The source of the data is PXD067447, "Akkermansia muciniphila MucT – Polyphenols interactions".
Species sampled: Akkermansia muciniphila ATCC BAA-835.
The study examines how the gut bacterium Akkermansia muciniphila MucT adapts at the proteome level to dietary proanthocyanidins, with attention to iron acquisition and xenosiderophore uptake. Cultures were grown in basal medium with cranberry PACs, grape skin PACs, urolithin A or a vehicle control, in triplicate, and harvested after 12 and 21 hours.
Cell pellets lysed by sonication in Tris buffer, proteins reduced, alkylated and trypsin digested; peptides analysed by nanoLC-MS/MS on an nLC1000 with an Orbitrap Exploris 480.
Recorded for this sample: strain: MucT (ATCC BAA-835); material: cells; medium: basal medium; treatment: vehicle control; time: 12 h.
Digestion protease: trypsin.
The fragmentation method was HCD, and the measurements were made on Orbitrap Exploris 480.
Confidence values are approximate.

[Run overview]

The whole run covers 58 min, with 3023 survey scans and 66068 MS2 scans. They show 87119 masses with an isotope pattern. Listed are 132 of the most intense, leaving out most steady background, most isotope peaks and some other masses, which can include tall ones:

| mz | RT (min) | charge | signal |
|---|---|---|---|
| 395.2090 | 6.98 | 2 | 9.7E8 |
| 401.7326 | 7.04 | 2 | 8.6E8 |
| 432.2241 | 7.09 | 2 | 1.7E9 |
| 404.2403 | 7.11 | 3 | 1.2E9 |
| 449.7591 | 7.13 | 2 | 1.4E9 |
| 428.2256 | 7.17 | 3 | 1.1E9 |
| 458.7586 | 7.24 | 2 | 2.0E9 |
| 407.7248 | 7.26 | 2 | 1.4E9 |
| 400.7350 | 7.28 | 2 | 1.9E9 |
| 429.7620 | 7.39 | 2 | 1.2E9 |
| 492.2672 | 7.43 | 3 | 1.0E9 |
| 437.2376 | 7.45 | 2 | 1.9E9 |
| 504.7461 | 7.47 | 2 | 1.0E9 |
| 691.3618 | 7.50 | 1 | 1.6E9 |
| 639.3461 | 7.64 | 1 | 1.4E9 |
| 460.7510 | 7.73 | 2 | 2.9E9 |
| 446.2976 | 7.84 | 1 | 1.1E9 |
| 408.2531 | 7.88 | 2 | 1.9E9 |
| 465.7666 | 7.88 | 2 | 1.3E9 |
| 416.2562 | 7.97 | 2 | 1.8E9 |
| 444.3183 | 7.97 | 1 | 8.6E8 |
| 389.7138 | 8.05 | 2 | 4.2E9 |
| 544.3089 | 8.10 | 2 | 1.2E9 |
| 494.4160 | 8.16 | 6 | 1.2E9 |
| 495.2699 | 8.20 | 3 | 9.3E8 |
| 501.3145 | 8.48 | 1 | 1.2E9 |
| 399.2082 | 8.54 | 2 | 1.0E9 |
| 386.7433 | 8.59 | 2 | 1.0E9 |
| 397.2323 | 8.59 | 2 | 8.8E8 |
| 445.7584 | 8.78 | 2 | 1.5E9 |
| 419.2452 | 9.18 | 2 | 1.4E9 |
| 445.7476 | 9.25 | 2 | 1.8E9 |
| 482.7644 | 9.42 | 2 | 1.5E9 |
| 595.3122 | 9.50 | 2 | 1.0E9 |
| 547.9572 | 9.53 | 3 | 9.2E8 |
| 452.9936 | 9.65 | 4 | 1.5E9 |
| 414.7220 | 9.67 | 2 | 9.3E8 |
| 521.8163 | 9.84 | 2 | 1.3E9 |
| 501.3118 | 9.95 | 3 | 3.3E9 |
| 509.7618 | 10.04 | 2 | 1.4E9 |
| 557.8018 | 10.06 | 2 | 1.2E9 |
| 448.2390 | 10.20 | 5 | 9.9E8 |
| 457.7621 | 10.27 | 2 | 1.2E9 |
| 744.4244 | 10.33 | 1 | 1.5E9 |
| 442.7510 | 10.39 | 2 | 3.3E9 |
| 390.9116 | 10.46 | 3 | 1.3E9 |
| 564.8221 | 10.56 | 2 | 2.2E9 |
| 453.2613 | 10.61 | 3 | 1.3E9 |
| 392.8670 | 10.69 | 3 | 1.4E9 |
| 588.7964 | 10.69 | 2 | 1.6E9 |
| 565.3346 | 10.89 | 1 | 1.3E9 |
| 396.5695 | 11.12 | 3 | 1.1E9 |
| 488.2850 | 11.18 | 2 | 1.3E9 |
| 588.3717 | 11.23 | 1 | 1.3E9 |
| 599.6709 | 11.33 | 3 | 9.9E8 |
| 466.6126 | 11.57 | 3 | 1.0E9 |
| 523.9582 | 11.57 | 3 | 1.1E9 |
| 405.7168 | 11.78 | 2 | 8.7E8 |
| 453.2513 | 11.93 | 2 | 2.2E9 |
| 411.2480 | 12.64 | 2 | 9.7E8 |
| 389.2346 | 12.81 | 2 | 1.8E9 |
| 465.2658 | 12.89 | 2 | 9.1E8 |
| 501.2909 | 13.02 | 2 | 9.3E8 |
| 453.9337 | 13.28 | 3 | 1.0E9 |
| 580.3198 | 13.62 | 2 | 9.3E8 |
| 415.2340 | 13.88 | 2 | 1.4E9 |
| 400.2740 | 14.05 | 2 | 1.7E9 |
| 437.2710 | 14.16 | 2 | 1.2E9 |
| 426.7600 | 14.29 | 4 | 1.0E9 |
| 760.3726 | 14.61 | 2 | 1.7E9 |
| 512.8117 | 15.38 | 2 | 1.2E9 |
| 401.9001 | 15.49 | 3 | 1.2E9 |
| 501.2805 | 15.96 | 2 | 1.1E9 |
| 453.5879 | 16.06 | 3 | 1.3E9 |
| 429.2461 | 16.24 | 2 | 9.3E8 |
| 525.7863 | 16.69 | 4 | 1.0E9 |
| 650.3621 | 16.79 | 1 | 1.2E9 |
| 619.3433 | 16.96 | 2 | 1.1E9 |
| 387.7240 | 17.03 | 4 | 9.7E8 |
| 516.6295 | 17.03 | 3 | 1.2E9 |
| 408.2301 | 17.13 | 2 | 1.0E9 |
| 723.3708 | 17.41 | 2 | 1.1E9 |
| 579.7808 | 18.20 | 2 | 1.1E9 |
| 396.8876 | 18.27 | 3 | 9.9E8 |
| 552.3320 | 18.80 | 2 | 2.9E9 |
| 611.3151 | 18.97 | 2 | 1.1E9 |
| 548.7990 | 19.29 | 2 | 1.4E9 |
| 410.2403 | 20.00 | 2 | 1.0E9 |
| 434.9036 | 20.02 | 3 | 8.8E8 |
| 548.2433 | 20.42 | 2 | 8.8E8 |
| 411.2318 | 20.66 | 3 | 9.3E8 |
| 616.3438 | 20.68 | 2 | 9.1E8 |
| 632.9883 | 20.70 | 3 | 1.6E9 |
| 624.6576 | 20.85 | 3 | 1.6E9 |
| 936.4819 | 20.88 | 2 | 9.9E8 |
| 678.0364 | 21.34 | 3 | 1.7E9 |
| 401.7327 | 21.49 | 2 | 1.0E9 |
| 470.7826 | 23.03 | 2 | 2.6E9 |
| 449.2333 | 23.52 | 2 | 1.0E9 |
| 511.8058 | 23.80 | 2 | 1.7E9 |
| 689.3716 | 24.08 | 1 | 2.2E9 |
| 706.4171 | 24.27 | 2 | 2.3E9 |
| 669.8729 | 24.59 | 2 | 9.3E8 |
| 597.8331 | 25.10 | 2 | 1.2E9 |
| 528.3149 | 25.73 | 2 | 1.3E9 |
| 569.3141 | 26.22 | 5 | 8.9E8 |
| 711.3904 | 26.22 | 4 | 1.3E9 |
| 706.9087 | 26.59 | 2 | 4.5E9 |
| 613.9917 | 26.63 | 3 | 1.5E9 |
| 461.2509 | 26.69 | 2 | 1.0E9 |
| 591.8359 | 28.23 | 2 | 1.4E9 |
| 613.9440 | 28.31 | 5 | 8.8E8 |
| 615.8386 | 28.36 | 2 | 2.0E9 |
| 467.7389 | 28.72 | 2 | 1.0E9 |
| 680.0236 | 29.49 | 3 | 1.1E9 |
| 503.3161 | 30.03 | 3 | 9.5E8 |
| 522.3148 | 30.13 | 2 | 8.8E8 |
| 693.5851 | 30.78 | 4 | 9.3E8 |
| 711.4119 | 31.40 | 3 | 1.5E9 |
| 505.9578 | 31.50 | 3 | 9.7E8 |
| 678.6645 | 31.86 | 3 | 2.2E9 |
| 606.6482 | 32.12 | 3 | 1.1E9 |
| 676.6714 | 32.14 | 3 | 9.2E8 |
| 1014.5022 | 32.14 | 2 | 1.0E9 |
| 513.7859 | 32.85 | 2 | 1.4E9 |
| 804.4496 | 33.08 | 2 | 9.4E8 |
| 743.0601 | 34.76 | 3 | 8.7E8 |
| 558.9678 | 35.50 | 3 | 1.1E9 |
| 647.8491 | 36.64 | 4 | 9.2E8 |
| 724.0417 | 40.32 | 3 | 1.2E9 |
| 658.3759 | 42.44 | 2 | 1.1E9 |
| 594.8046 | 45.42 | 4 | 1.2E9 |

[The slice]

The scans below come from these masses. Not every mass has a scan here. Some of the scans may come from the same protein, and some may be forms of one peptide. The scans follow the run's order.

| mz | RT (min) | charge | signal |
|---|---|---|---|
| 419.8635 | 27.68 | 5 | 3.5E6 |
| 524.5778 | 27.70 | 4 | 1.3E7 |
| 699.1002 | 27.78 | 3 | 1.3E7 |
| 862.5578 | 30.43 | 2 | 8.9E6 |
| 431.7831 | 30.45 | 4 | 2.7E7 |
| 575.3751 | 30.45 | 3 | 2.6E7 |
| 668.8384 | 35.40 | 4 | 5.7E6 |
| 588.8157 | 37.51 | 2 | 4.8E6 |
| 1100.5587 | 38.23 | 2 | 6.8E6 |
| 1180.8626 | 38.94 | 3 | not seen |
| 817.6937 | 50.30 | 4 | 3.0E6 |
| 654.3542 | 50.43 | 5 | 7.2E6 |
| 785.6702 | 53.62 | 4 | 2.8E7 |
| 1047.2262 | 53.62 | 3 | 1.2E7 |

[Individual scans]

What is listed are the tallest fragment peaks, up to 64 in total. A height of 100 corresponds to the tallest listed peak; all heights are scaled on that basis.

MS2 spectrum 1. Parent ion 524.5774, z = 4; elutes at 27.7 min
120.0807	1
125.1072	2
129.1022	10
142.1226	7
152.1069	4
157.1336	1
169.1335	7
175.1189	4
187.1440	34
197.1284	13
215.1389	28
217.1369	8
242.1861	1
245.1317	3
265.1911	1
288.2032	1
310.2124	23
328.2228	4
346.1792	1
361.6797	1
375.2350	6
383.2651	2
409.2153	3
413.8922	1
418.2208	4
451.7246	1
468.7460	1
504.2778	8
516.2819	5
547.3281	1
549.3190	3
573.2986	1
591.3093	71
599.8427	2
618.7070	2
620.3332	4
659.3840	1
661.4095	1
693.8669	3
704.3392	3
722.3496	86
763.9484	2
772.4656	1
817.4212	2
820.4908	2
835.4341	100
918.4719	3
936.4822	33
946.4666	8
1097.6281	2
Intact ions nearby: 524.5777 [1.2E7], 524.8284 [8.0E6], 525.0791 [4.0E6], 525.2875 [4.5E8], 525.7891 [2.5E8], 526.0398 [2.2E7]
Leading candidate: LKTLLSLKTPEVIIRNEK (90%)
Protein: DNA-directed RNA polymerase subunit beta' (rpoC, B2UQY1)
Assignments: 659.3840 y(5) | 772.4656 y(6) | 1097.6281 y(9) | 549.3190 y(9)²⁺ | 599.8427 y(10)²⁺ | 763.9484 y(13)²⁺ | 820.4908 y(14)²⁺ | 547.3281 y(14)³⁺ | 618.7070 y(16)³⁺ | 661.4095 y(17)³⁺ | 242.1861 b(2) | 129.1022 y(1)-H2O
Probably co-isolated: LTLMSESLR [z=2] - 175.1189 y(1) | 215.1389 b(2) | 288.2032 y(2) | 328.2228 b(3) | 375.2350 y(3) | 504.2778 y(4) | 591.3093 y(5) | 722.3496 y(6) | 835.4341 y(7) | 936.4822 y(8)

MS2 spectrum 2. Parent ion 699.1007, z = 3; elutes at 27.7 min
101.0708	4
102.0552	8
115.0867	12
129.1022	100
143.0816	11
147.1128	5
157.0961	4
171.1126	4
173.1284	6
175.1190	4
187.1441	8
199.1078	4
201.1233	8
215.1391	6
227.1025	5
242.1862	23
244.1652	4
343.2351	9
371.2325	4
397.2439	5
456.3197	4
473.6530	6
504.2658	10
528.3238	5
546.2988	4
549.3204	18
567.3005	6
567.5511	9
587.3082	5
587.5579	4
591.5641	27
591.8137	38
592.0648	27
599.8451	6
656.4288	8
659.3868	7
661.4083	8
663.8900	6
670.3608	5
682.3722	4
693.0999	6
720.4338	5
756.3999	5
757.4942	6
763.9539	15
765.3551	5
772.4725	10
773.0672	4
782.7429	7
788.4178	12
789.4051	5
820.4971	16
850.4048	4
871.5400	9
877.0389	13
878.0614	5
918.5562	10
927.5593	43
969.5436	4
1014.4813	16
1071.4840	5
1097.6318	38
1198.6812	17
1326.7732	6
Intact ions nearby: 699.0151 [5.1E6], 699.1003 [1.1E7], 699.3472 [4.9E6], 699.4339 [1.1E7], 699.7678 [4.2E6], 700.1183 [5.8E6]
The same neutral mass as scan 1, in a different charge state and at about the same time. Shared peaks include that scan's y(5), y(6), y(9), y(9)²⁺, y(10)²⁺, y(13)²⁺, y(14)²⁺ and y(17)³⁺.
Leading candidate: LKTLLSLKTPEVIIRNEK (99%)
Protein: DNA-directed RNA polymerase subunit beta' (rpoC, B2UQY1)
Assignments: 147.1128 y(1) | 546.2988 y(4) | 659.3868 y(5) | 772.4725 y(6) | 871.5400 y(7) | 1097.6318 y(9) | 549.3204 y(9)²⁺ | 1198.6812 y(10) | 599.8451 y(10)²⁺ | 1326.7732 y(11) | 663.8900 y(11)²⁺ | 720.4338 y(12)²⁺ | 763.9539 y(13)²⁺ | 820.4971 y(14)²⁺ | 877.0389 y(15)²⁺ | 927.5593 y(16)²⁺ | 661.4083 y(17)³⁺ | 242.1862 b(2) | 343.2351 b(3) | 456.3197 b(4) | 656.4288 b(6) | 129.1022 y(1)-H2O | 918.5562 y(16)-H2O²⁺ | 693.0999 prec-H2O³⁺ | 102.0552 imm. E

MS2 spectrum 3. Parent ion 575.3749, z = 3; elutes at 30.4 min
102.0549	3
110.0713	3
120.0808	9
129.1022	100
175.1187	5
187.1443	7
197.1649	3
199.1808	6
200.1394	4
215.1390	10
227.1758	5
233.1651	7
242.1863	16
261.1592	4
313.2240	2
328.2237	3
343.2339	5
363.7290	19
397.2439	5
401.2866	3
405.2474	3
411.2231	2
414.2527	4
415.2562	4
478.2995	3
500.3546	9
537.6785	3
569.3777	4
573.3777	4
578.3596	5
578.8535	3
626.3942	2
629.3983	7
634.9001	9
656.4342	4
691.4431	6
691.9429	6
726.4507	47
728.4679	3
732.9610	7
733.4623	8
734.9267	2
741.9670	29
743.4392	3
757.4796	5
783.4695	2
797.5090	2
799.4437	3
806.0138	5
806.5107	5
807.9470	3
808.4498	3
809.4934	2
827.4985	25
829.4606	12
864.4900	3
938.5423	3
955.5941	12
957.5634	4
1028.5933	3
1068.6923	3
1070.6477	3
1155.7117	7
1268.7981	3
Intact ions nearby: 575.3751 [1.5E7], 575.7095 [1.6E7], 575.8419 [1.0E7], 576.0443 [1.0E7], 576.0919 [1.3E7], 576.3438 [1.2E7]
Compared with scan 2, the neutral mass is about 371.18 Da lighter. Shared peaks include that scan's b(2), b(3) and b(6). Shifted by that mass, divided by the ion's charge: scan 2's y(4) to 175.1187 (y(1) here), y(6) to 401.2866 (y(3) here), y(7) to 500.3546 (y(4) here), y(9) to 726.4507 (y(6) here), y(9)²⁺ to 363.7290 (y(6)²⁺ here).
Leading candidate: LKTLLSLKTPEVIIR (99%)
Protein: DNA-directed RNA polymerase subunit beta' (rpoC, B2UQY1)
Assignments: 175.1187 y(1) | 401.2866 y(3) | 500.3546 y(4) | 629.3983 y(5) | 726.4507 y(6) | 363.7290 y(6)²⁺ | 827.4985 y(7) | 414.2527 y(7)²⁺ | 955.5941 y(8) | 478.2995 y(8)²⁺ | 1155.7117 y(10) | 578.3596 y(10)²⁺ | 1268.7981 y(11) | 634.9001 y(11)²⁺ | 691.4431 y(12)²⁺ | 741.9670 y(13)²⁺ | 806.0138 y(14)²⁺ | 537.6785 y(14)³⁺ | 242.1863 b(2) | 343.2339 b(3) | 656.4342 b(6) | 809.4934 y(7)-H2O | 405.2474 y(7)-H2O²⁺ | 732.9610 y(13)-H2O²⁺ | 187.1443 int(TL-CO) | 199.1808 int(LL-CO) | 215.1390 int(TL) | 227.1758 int(LL) | 328.2237 int(TLL) | 415.2562 int(TLLS) | 102.0549 imm. E | 691.9429 y(12)²⁺+i | 733.4623 y(13)-H2O²⁺+i | 806.5107 y(14)²⁺+i
Probably co-isolated: AKILFLESNTLLKPAIHTYK [z=4] - 200.1394 b(2) | 313.2240 b(3) | 411.2231 y(3) | 573.3777 b(5) | 829.4606 y(7)

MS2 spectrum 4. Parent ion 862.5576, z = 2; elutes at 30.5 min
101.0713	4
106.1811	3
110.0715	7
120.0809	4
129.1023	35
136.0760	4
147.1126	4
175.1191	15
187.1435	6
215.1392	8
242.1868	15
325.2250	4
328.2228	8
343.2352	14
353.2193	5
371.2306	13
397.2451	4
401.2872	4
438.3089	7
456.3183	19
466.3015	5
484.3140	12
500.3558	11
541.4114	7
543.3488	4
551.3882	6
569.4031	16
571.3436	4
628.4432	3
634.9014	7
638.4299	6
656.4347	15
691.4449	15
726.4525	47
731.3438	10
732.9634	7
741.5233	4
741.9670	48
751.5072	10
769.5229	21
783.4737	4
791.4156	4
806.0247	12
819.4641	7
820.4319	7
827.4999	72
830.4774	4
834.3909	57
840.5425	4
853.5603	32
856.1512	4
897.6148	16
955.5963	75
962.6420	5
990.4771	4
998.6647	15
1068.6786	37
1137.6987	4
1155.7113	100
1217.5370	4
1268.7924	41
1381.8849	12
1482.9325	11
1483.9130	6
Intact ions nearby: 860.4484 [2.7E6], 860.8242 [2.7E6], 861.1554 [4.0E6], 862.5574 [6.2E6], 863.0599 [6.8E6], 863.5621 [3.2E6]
The same neutral mass as scan 3, at another charge and at about the same time. Recurring here: scan 3's y(6), y(7), y(8), y(10), y(11), y(11)²⁺, y(12)²⁺ and y(13)²⁺.
Leading candidate: LKTLLSLKTPEVIIR (99%)
Protein: DNA-directed RNA polymerase subunit beta' (rpoC, B2UQY1)
Assignments: 175.1191 y(1) | 401.2872 y(3) | 500.3558 y(4) | 726.4525 y(6) | 827.4999 y(7) | 955.5963 y(8) | 1068.6786 y(9) | 1155.7113 y(10) | 1268.7924 y(11) | 634.9014 y(11)²⁺ | 1381.8849 y(12) | 691.4449 y(12)²⁺ | 1482.9325 y(13) | 741.9670 y(13)²⁺ | 242.1868 b(2) | 343.2352 b(3) | 456.3183 b(4) | 569.4031 b(5) | 656.4347 b(6) | 769.5229 b(7) | 897.6148 b(8) | 998.6647 b(9) | 1137.6987 y(10)-H2O | 732.9634 y(13)-H2O²⁺ | 325.2250 b(3)-H2O | 438.3089 b(4)-H2O | 551.3882 b(5)-H2O | 638.4299 b(6)-H2O | 751.5072 b(7)-H2O | 541.4114 a(5) | 628.4432 a(6) | 741.5233 a(7) | 853.5603 prec-H2O²⁺ | 187.1435 int(TL-CO) | 215.1392 int(TL) | 328.2228 int(TLL)

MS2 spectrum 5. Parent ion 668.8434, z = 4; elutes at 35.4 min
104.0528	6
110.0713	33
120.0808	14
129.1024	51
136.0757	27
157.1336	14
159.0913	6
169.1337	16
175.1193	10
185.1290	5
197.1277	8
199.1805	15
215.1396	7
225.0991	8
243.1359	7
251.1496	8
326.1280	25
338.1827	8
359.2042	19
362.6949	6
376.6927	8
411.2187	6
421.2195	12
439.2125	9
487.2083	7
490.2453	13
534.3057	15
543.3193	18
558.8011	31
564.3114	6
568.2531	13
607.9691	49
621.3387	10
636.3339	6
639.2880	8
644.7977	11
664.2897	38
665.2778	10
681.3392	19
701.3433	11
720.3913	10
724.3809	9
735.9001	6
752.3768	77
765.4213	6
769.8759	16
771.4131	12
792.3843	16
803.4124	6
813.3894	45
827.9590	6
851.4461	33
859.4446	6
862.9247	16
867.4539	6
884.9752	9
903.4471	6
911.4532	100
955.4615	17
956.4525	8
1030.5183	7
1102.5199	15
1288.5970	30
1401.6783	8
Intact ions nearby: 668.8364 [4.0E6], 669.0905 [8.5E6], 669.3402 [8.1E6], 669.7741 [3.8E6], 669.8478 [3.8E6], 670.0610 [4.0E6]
Leading candidate: MGHIELAVPVSHIWFYKC(pam)MPSR (90%)
Protein: DNA-directed RNA polymerase subunit beta' (rpoC, B2UQY1)
Assignments: 175.1193 y(1) | 359.2042 y(3) | 490.2453 y(4) | 664.2897 y(5) | 792.3843 y(6) | 1102.5199 y(8) | 1288.5970 y(9) | 644.7977 y(9)²⁺ | 1401.6783 y(10) | 701.3433 y(10)²⁺ | 769.8759 y(11)²⁺ | 813.3894 y(12)²⁺ | 862.9247 y(13)²⁺ | 911.4532 y(14)²⁺ | 607.9691 y(14)³⁺ | 326.1280 b(3) | 439.2125 b(4) | 568.2531 b(5) | 681.3392 b(6) | 752.3768 b(7) | 376.6927 b(7)²⁺ | 851.4461 b(8) | 636.3339 b(12)²⁺ | 859.4446 b(15)²⁺ | 558.8011 b(11)-H2O²⁺ | 411.2187 a(4) | 724.3809 a(7) | 157.1336 int(LA-CO) | 169.1337 int(VP-CO) | 185.1290 int(LA) | 197.1277 int(VP) | 215.1396 int(IE-CO) | 225.0991 int(SH) | 243.1359 int(IE) | 251.1496 int(HI) | 338.1827 int(SHI) | 421.2195 int(PVSH) | 534.3057 int(PVSHI) | 104.0528 imm. M | 110.0713 imm. H | 120.0808 imm. F | 136.0757 imm. Y | 159.0913 imm. W

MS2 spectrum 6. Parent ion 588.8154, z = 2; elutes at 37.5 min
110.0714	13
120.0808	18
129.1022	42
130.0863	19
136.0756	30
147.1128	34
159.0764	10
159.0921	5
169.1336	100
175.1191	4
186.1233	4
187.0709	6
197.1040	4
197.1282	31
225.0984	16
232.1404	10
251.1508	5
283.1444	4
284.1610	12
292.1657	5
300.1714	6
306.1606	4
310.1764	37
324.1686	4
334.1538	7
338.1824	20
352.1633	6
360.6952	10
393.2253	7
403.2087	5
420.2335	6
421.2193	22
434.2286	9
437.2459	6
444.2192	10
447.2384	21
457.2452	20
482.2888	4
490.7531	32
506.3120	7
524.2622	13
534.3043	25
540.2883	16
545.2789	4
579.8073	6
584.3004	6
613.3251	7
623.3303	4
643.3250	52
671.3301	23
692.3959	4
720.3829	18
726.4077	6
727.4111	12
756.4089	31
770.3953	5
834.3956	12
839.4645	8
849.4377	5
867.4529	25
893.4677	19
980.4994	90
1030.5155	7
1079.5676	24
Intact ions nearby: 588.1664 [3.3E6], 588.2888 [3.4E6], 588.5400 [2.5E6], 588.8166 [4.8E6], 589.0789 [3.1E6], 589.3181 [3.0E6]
Leading candidate: PVSHIWFYK (99%)
Protein: DNA-directed RNA polymerase subunit beta' (rpoC, B2UQY1)
Assignments: 147.1128 y(1) | 310.1764 y(2) | 457.2452 y(3) | 643.3250 y(4) | 756.4089 y(5) | 893.4677 y(6) | 447.2384 y(6)²⁺ | 980.4994 y(7) | 490.7531 y(7)²⁺ | 1079.5676 y(8) | 540.2883 y(8)²⁺ | 197.1282 b(2) | 284.1610 b(3) | 421.2193 b(4) | 534.3043 b(5) | 720.3829 b(6) | 360.6952 b(6)²⁺ | 867.4529 b(7) | 434.2286 b(7)²⁺ | 1030.5155 b(8) | 129.1022 y(1)-H2O | 130.0863 y(1)-NH3 | 292.1657 y(2)-H2O | 403.2087 b(4)-H2O | 849.4377 b(7)-H2O | 169.1336 a(2) | 393.2253 a(4) | 506.3120 a(5) | 579.8073 prec-H2O²⁺ | 197.1040 int(SH-CO) | 225.0984 int(SH) | 251.1508 int(HI) | 300.1714 int(IW) | 306.1606 int(WF-CO) | 324.1686 int(VSH) | 334.1538 int(WF) | 338.1824 int(SHI) | 524.2622 int(SHIW) | 584.3004 int(HIWF) | 110.0714 imm. H | 120.0808 imm. F | 136.0756 imm. Y | 159.0921 imm. W

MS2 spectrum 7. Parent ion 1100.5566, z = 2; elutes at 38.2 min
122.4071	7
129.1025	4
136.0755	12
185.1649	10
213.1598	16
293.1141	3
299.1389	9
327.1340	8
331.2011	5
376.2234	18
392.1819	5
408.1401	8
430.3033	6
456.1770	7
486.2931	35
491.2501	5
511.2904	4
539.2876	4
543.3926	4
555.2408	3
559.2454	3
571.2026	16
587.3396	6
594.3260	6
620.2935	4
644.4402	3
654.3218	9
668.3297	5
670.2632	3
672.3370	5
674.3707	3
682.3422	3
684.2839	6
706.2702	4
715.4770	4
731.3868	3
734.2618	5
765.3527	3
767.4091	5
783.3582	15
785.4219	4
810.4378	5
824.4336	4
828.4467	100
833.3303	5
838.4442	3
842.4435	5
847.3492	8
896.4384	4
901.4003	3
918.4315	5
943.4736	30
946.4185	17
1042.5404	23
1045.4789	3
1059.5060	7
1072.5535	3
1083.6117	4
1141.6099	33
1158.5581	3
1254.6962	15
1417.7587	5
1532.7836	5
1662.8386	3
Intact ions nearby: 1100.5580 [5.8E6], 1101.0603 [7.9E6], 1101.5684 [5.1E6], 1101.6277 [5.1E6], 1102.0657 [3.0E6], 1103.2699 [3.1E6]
Leading candidate: VIYYEDYIVVDPGSTPLEK (99%)
Protein: DNA-directed RNA polymerase subunit beta' (rpoC, B2UQY1)
Assignments: 486.2931 y(4) | 587.3396 y(5) | 674.3707 y(6) | 731.3868 y(7) | 828.4467 y(8) | 943.4736 y(9) | 1042.5404 y(10) | 1141.6099 y(11) | 1254.6962 y(12) | 1417.7587 y(13) | 1532.7836 y(14) | 213.1598 b(2) | 376.2234 b(3) | 539.2876 b(4) | 668.3297 b(5) | 783.3582 b(6) | 946.4185 b(7) | 1059.5060 b(8) | 129.1025 y(1)-H2O | 810.4378 y(8)-H2O | 765.3527 b(6)-H2O | 185.1649 a(2) | 511.2904 a(4) | 293.1141 int(YE) | 299.1389 int(YY-CO) | 327.1340 int(YY) | 392.1819 int(DYI) | 408.1401 int(YED) | 456.1770 int(YYE) | 491.2501 int(DYIV) | 571.2026 int(YYED) | 136.0755 imm. Y

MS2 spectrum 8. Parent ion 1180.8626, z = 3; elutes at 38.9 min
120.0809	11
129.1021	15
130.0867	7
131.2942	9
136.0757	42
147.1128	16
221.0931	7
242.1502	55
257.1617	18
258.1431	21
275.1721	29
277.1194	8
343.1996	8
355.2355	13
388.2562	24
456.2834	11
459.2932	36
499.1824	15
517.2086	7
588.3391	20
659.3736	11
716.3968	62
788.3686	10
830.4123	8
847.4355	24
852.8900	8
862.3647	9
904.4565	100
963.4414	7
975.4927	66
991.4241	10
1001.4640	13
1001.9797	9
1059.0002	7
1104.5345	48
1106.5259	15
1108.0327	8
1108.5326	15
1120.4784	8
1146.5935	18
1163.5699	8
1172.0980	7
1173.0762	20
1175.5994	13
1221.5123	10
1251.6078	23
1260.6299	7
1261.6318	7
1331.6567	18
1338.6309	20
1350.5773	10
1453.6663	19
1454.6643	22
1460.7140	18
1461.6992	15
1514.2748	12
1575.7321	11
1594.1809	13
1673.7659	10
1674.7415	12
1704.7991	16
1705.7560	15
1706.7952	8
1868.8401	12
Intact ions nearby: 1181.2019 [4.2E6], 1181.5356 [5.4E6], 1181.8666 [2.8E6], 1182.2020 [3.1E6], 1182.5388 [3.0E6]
Leading candidate: GAILTEEEFRNAEDEYGYDSFEAGMGAEAIQK (99%)
Protein: DNA-directed RNA polymerase subunit beta' (rpoC, B2UQY1)
Assignments: 147.1128 y(1) | 275.1721 y(2) | 388.2562 y(3) | 459.2932 y(4) | 588.3391 y(5) | 659.3736 y(6) | 716.3968 y(7) | 847.4355 y(8) | 904.4565 y(9) | 975.4927 y(10) | 1104.5345 y(11) | 1251.6078 y(12) | 1338.6309 y(13) | 1453.6663 y(14) | 1673.7659 y(16) | 242.1502 b(3) | 355.2355 b(4) | 456.2834 b(5) | 1146.5935 b(10) | 1260.6299 b(11) | 1331.6567 b(12) | 1460.7140 b(13) | 1575.7321 b(14) | 788.3686 b(14)²⁺ | 852.8900 b(15)²⁺ | 129.1021 y(1)-H2O | 130.0867 y(1)-NH3 | 257.1617 y(2)-H2O | 258.1431 y(2)-NH3 | 830.4123 y(8)-NH3 | 221.0931 int(YG) | 277.1194 int(EF) | 499.1824 int(YGYD) | 120.0809 imm. F | 136.0757 imm. Y | 1261.6318 b(11)+i | 1454.6643 y(14)+i

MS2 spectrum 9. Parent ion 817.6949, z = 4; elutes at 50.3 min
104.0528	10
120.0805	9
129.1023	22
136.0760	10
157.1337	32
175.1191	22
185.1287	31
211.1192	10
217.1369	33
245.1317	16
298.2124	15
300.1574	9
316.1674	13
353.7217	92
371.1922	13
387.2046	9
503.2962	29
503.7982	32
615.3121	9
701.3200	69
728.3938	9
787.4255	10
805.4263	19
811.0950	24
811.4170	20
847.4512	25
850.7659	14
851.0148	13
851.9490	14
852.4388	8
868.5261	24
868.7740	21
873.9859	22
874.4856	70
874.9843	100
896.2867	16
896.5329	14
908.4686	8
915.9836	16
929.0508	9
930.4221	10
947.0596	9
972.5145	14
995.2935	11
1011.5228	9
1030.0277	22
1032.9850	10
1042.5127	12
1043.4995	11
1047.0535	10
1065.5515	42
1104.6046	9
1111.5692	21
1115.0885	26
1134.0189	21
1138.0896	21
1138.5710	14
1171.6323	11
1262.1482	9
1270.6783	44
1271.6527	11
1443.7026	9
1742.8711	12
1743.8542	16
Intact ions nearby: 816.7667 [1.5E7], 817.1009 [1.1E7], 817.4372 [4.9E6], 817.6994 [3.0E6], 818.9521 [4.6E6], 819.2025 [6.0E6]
Leading candidate: MLAAIDLPTLVADLQEQLDNTNSKQNKRK (90%)
Protein: DNA-directed RNA polymerase subunit beta' (rpoC, B2UQY1)
Assignments: 787.4255 y(13)²⁺ | 851.9490 y(14)²⁺ | 915.9836 y(15)²⁺ | 972.5145 y(16)²⁺ | 1030.0277 y(17)²⁺ | 1065.5515 y(18)²⁺ | 1115.0885 y(19)²⁺ | 1171.6323 y(20)²⁺ | 1270.6783 y(22)²⁺ | 847.4512 y(22)³⁺ | 245.1317 b(2) | 316.1674 b(3) | 387.2046 b(4) | 615.3121 b(6) | 728.3938 b(7) | 129.1023 y(1)-H2O | 1262.1482 y(22)-NH3²⁺ | 217.1369 a(2) | 300.1574 int(AID) | 371.1922 int(LQE) | 104.0528 imm. M

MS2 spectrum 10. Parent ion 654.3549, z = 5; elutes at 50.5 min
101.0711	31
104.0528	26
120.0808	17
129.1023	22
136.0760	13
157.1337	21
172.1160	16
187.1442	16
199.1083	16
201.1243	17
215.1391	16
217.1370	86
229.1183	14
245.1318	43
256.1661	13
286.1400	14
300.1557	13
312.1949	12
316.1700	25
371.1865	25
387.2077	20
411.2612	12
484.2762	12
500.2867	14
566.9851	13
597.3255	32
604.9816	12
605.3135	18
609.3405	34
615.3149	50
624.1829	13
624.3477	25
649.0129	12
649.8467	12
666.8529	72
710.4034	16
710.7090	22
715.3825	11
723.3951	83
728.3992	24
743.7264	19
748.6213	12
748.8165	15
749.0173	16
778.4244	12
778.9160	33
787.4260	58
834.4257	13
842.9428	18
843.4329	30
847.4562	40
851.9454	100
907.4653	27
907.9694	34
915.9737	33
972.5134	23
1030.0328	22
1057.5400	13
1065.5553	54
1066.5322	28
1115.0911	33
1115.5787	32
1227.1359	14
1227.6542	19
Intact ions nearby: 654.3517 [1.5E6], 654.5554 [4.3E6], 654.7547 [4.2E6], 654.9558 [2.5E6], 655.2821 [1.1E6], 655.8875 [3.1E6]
Same neutral mass as scan 9, at another charge and at about the same time. Shared peaks include scan 9's y(13)²⁺, y(14)²⁺, y(15)²⁺, y(16)²⁺, y(17)²⁺, y(18)²⁺, y(19)²⁺ and y(22)³⁺.
Leading candidate: MLAAIDLPTLVADLQEQLDNTNSKQNKRK (99%)
Protein: DNA-directed RNA polymerase subunit beta' (rpoC, B2UQY1)
Assignments: 609.3405 y(10)²⁺ | 666.8529 y(11)²⁺ | 723.3951 y(12)²⁺ | 787.4260 y(13)²⁺ | 851.9454 y(14)²⁺ | 915.9737 y(15)²⁺ | 972.5134 y(16)²⁺ | 1030.0328 y(17)²⁺ | 1065.5553 y(18)²⁺ | 710.7090 y(18)³⁺ | 1115.0911 y(19)²⁺ | 743.7264 y(19)³⁺ | 847.4562 y(22)³⁺ | 245.1318 b(2) | 316.1700 b(3) | 387.2077 b(4) | 500.2867 b(5) | 615.3149 b(6) | 728.3992 b(7) | 129.1023 y(1)-H2O | 778.4244 y(13)-H2O²⁺ | 778.9160 y(13)-NH3²⁺ | 842.9428 y(14)-H2O²⁺ | 843.4329 y(14)-NH3²⁺ | 907.4653 y(15)-NH3²⁺ | 217.1370 a(2) | 187.1442 int(TL-CO) | 199.1083 int(PT) | 201.1243 int(ID-CO) | 215.1391 int(TL) | 229.1183 int(ID) | 256.1661 int(LAA) | 286.1400 int(VAD) | 300.1557 int(AID) | 312.1949 int(LPT) | 411.2612 int(PTLV) | 597.3255 int(PTLVAD) | 101.0711 imm. Q | 104.0528 imm. M | 907.9694 y(15)-NH3²⁺+i

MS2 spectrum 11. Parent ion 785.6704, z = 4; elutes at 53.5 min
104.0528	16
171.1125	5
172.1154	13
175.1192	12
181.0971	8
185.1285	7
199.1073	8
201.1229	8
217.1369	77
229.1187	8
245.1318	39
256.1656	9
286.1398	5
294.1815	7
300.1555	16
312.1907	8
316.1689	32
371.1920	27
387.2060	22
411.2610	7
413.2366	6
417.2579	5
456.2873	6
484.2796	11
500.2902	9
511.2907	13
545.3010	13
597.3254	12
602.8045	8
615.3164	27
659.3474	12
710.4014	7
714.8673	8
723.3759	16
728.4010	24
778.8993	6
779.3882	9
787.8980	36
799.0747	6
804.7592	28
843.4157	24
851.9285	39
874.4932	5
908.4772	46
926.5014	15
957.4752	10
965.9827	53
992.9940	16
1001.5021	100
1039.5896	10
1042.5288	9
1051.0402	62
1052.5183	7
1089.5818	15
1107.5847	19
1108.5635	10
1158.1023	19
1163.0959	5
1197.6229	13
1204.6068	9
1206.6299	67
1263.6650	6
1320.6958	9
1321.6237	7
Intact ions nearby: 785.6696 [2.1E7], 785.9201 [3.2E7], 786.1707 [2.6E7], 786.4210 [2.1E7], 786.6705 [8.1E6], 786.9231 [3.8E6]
Relative to scan 10, this peptide measures about 128.09 Da lighter. Recurring here: that scan's b(2), b(3), b(4), b(5), b(6) and b(7). Shifted by that mass, divided by the ion's charge: scan 10's y(11)²⁺ to 602.8045 (y(10)²⁺ here), y(12)²⁺ to 659.3474 (y(11)²⁺ here), y(13)²⁺ to 723.3759 (y(12)²⁺ here), y(14)²⁺ to 787.8980 (y(13)²⁺ here), y(15)²⁺ to 851.9285 (y(14)²⁺ here).
Leading candidate: MLAAIDLPTLVADLQEQLDNTNSKQNKR (99%)
Protein: DNA-directed RNA polymerase subunit beta' (rpoC, B2UQY1)
Assignments: 175.1192 y(1) | 417.2579 y(3) | 874.4932 y(7) | 1089.5818 y(9) | 1204.6068 y(10) | 602.8045 y(10)²⁺ | 659.3474 y(11)²⁺ | 723.3759 y(12)²⁺ | 787.8980 y(13)²⁺ | 851.9285 y(14)²⁺ | 908.4772 y(15)²⁺ | 965.9827 y(16)²⁺ | 1001.5021 y(17)²⁺ | 1051.0402 y(18)²⁺ | 1107.5847 y(19)²⁺ | 1158.1023 y(20)²⁺ | 1206.6299 y(21)²⁺ | 804.7592 y(21)³⁺ | 1320.6958 y(23)²⁺ | 245.1318 b(2) | 316.1689 b(3) | 387.2060 b(4) | 500.2902 b(5) | 615.3164 b(6) | 728.4010 b(7) | 926.5014 b(9) | 1039.5896 b(10) | 714.8673 y(12)-NH3²⁺ | 778.8993 y(13)-H2O²⁺ | 779.3882 y(13)-NH3²⁺ | 843.4157 y(14)-NH3²⁺ | 957.4752 y(16)-NH3²⁺ | 992.9940 y(17)-NH3²⁺ | 1042.5288 y(18)-NH3²⁺ | 1197.6229 y(21)-H2O²⁺ | 217.1369 a(2) | 171.1125 int(VA) | 181.0971 int(PT-H2O) | 185.1285 int(LA) | 199.1073 int(PT) | 201.1229 int(ID-CO) | 229.1187 int(ID) | 256.1656 int(LAA) | 286.1398 int(VAD) | 294.1815 int(LPT-H2O) | 300.1555 int(AID) | 312.1907 int(LPT) | 371.1920 int(LQE) | 411.2610 int(PTLV) | 413.2366 int(AIDL) | 597.3254 int(PTLVAD) | 104.0528 imm. M

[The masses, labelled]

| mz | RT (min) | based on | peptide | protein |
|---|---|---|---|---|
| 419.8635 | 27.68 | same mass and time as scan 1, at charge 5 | LKTLLSLKTPEVIIRNEK | rpoC |
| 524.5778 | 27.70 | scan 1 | LKTLLSLKTPEVIIRNEK | rpoC |
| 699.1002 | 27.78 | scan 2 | LKTLLSLKTPEVIIRNEK | rpoC |
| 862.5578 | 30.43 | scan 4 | LKTLLSLKTPEVIIR | rpoC |
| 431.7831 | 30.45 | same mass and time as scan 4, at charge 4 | LKTLLSLKTPEVIIR | rpoC |
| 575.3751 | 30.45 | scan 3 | LKTLLSLKTPEVIIR | rpoC |
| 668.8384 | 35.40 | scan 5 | MGHIELAVPVSHIWFYKC(pam)MPSR | rpoC |
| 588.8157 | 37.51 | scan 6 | PVSHIWFYK | rpoC |
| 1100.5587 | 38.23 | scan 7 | VIYYEDYIVVDPGSTPLEK | rpoC |
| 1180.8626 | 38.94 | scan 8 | GAILTEEEFRNAEDEYGYDSFEAGMGAEAIQK | rpoC |
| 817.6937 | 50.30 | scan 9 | MLAAIDLPTLVADLQEQLDNTNSKQNKRK | rpoC |
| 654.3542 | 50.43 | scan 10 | MLAAIDLPTLVADLQEQLDNTNSKQNKRK | rpoC |
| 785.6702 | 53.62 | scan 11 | MLAAIDLPTLVADLQEQLDNTNSKQNKR | rpoC |
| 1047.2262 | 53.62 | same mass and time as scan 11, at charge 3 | MLAAIDLPTLVADLQEQLDNTNSKQNKR | rpoC |

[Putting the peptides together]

- Scans 1, 2, 3, 4, 5, 6, 7, 8, 9, 10 and 11: 8 peptides of DNA-directed RNA polymerase subunit beta' (rpoC, B2UQY1). These scans cover residues 105-126, 141-220 and 283-300 of its 1398 residues.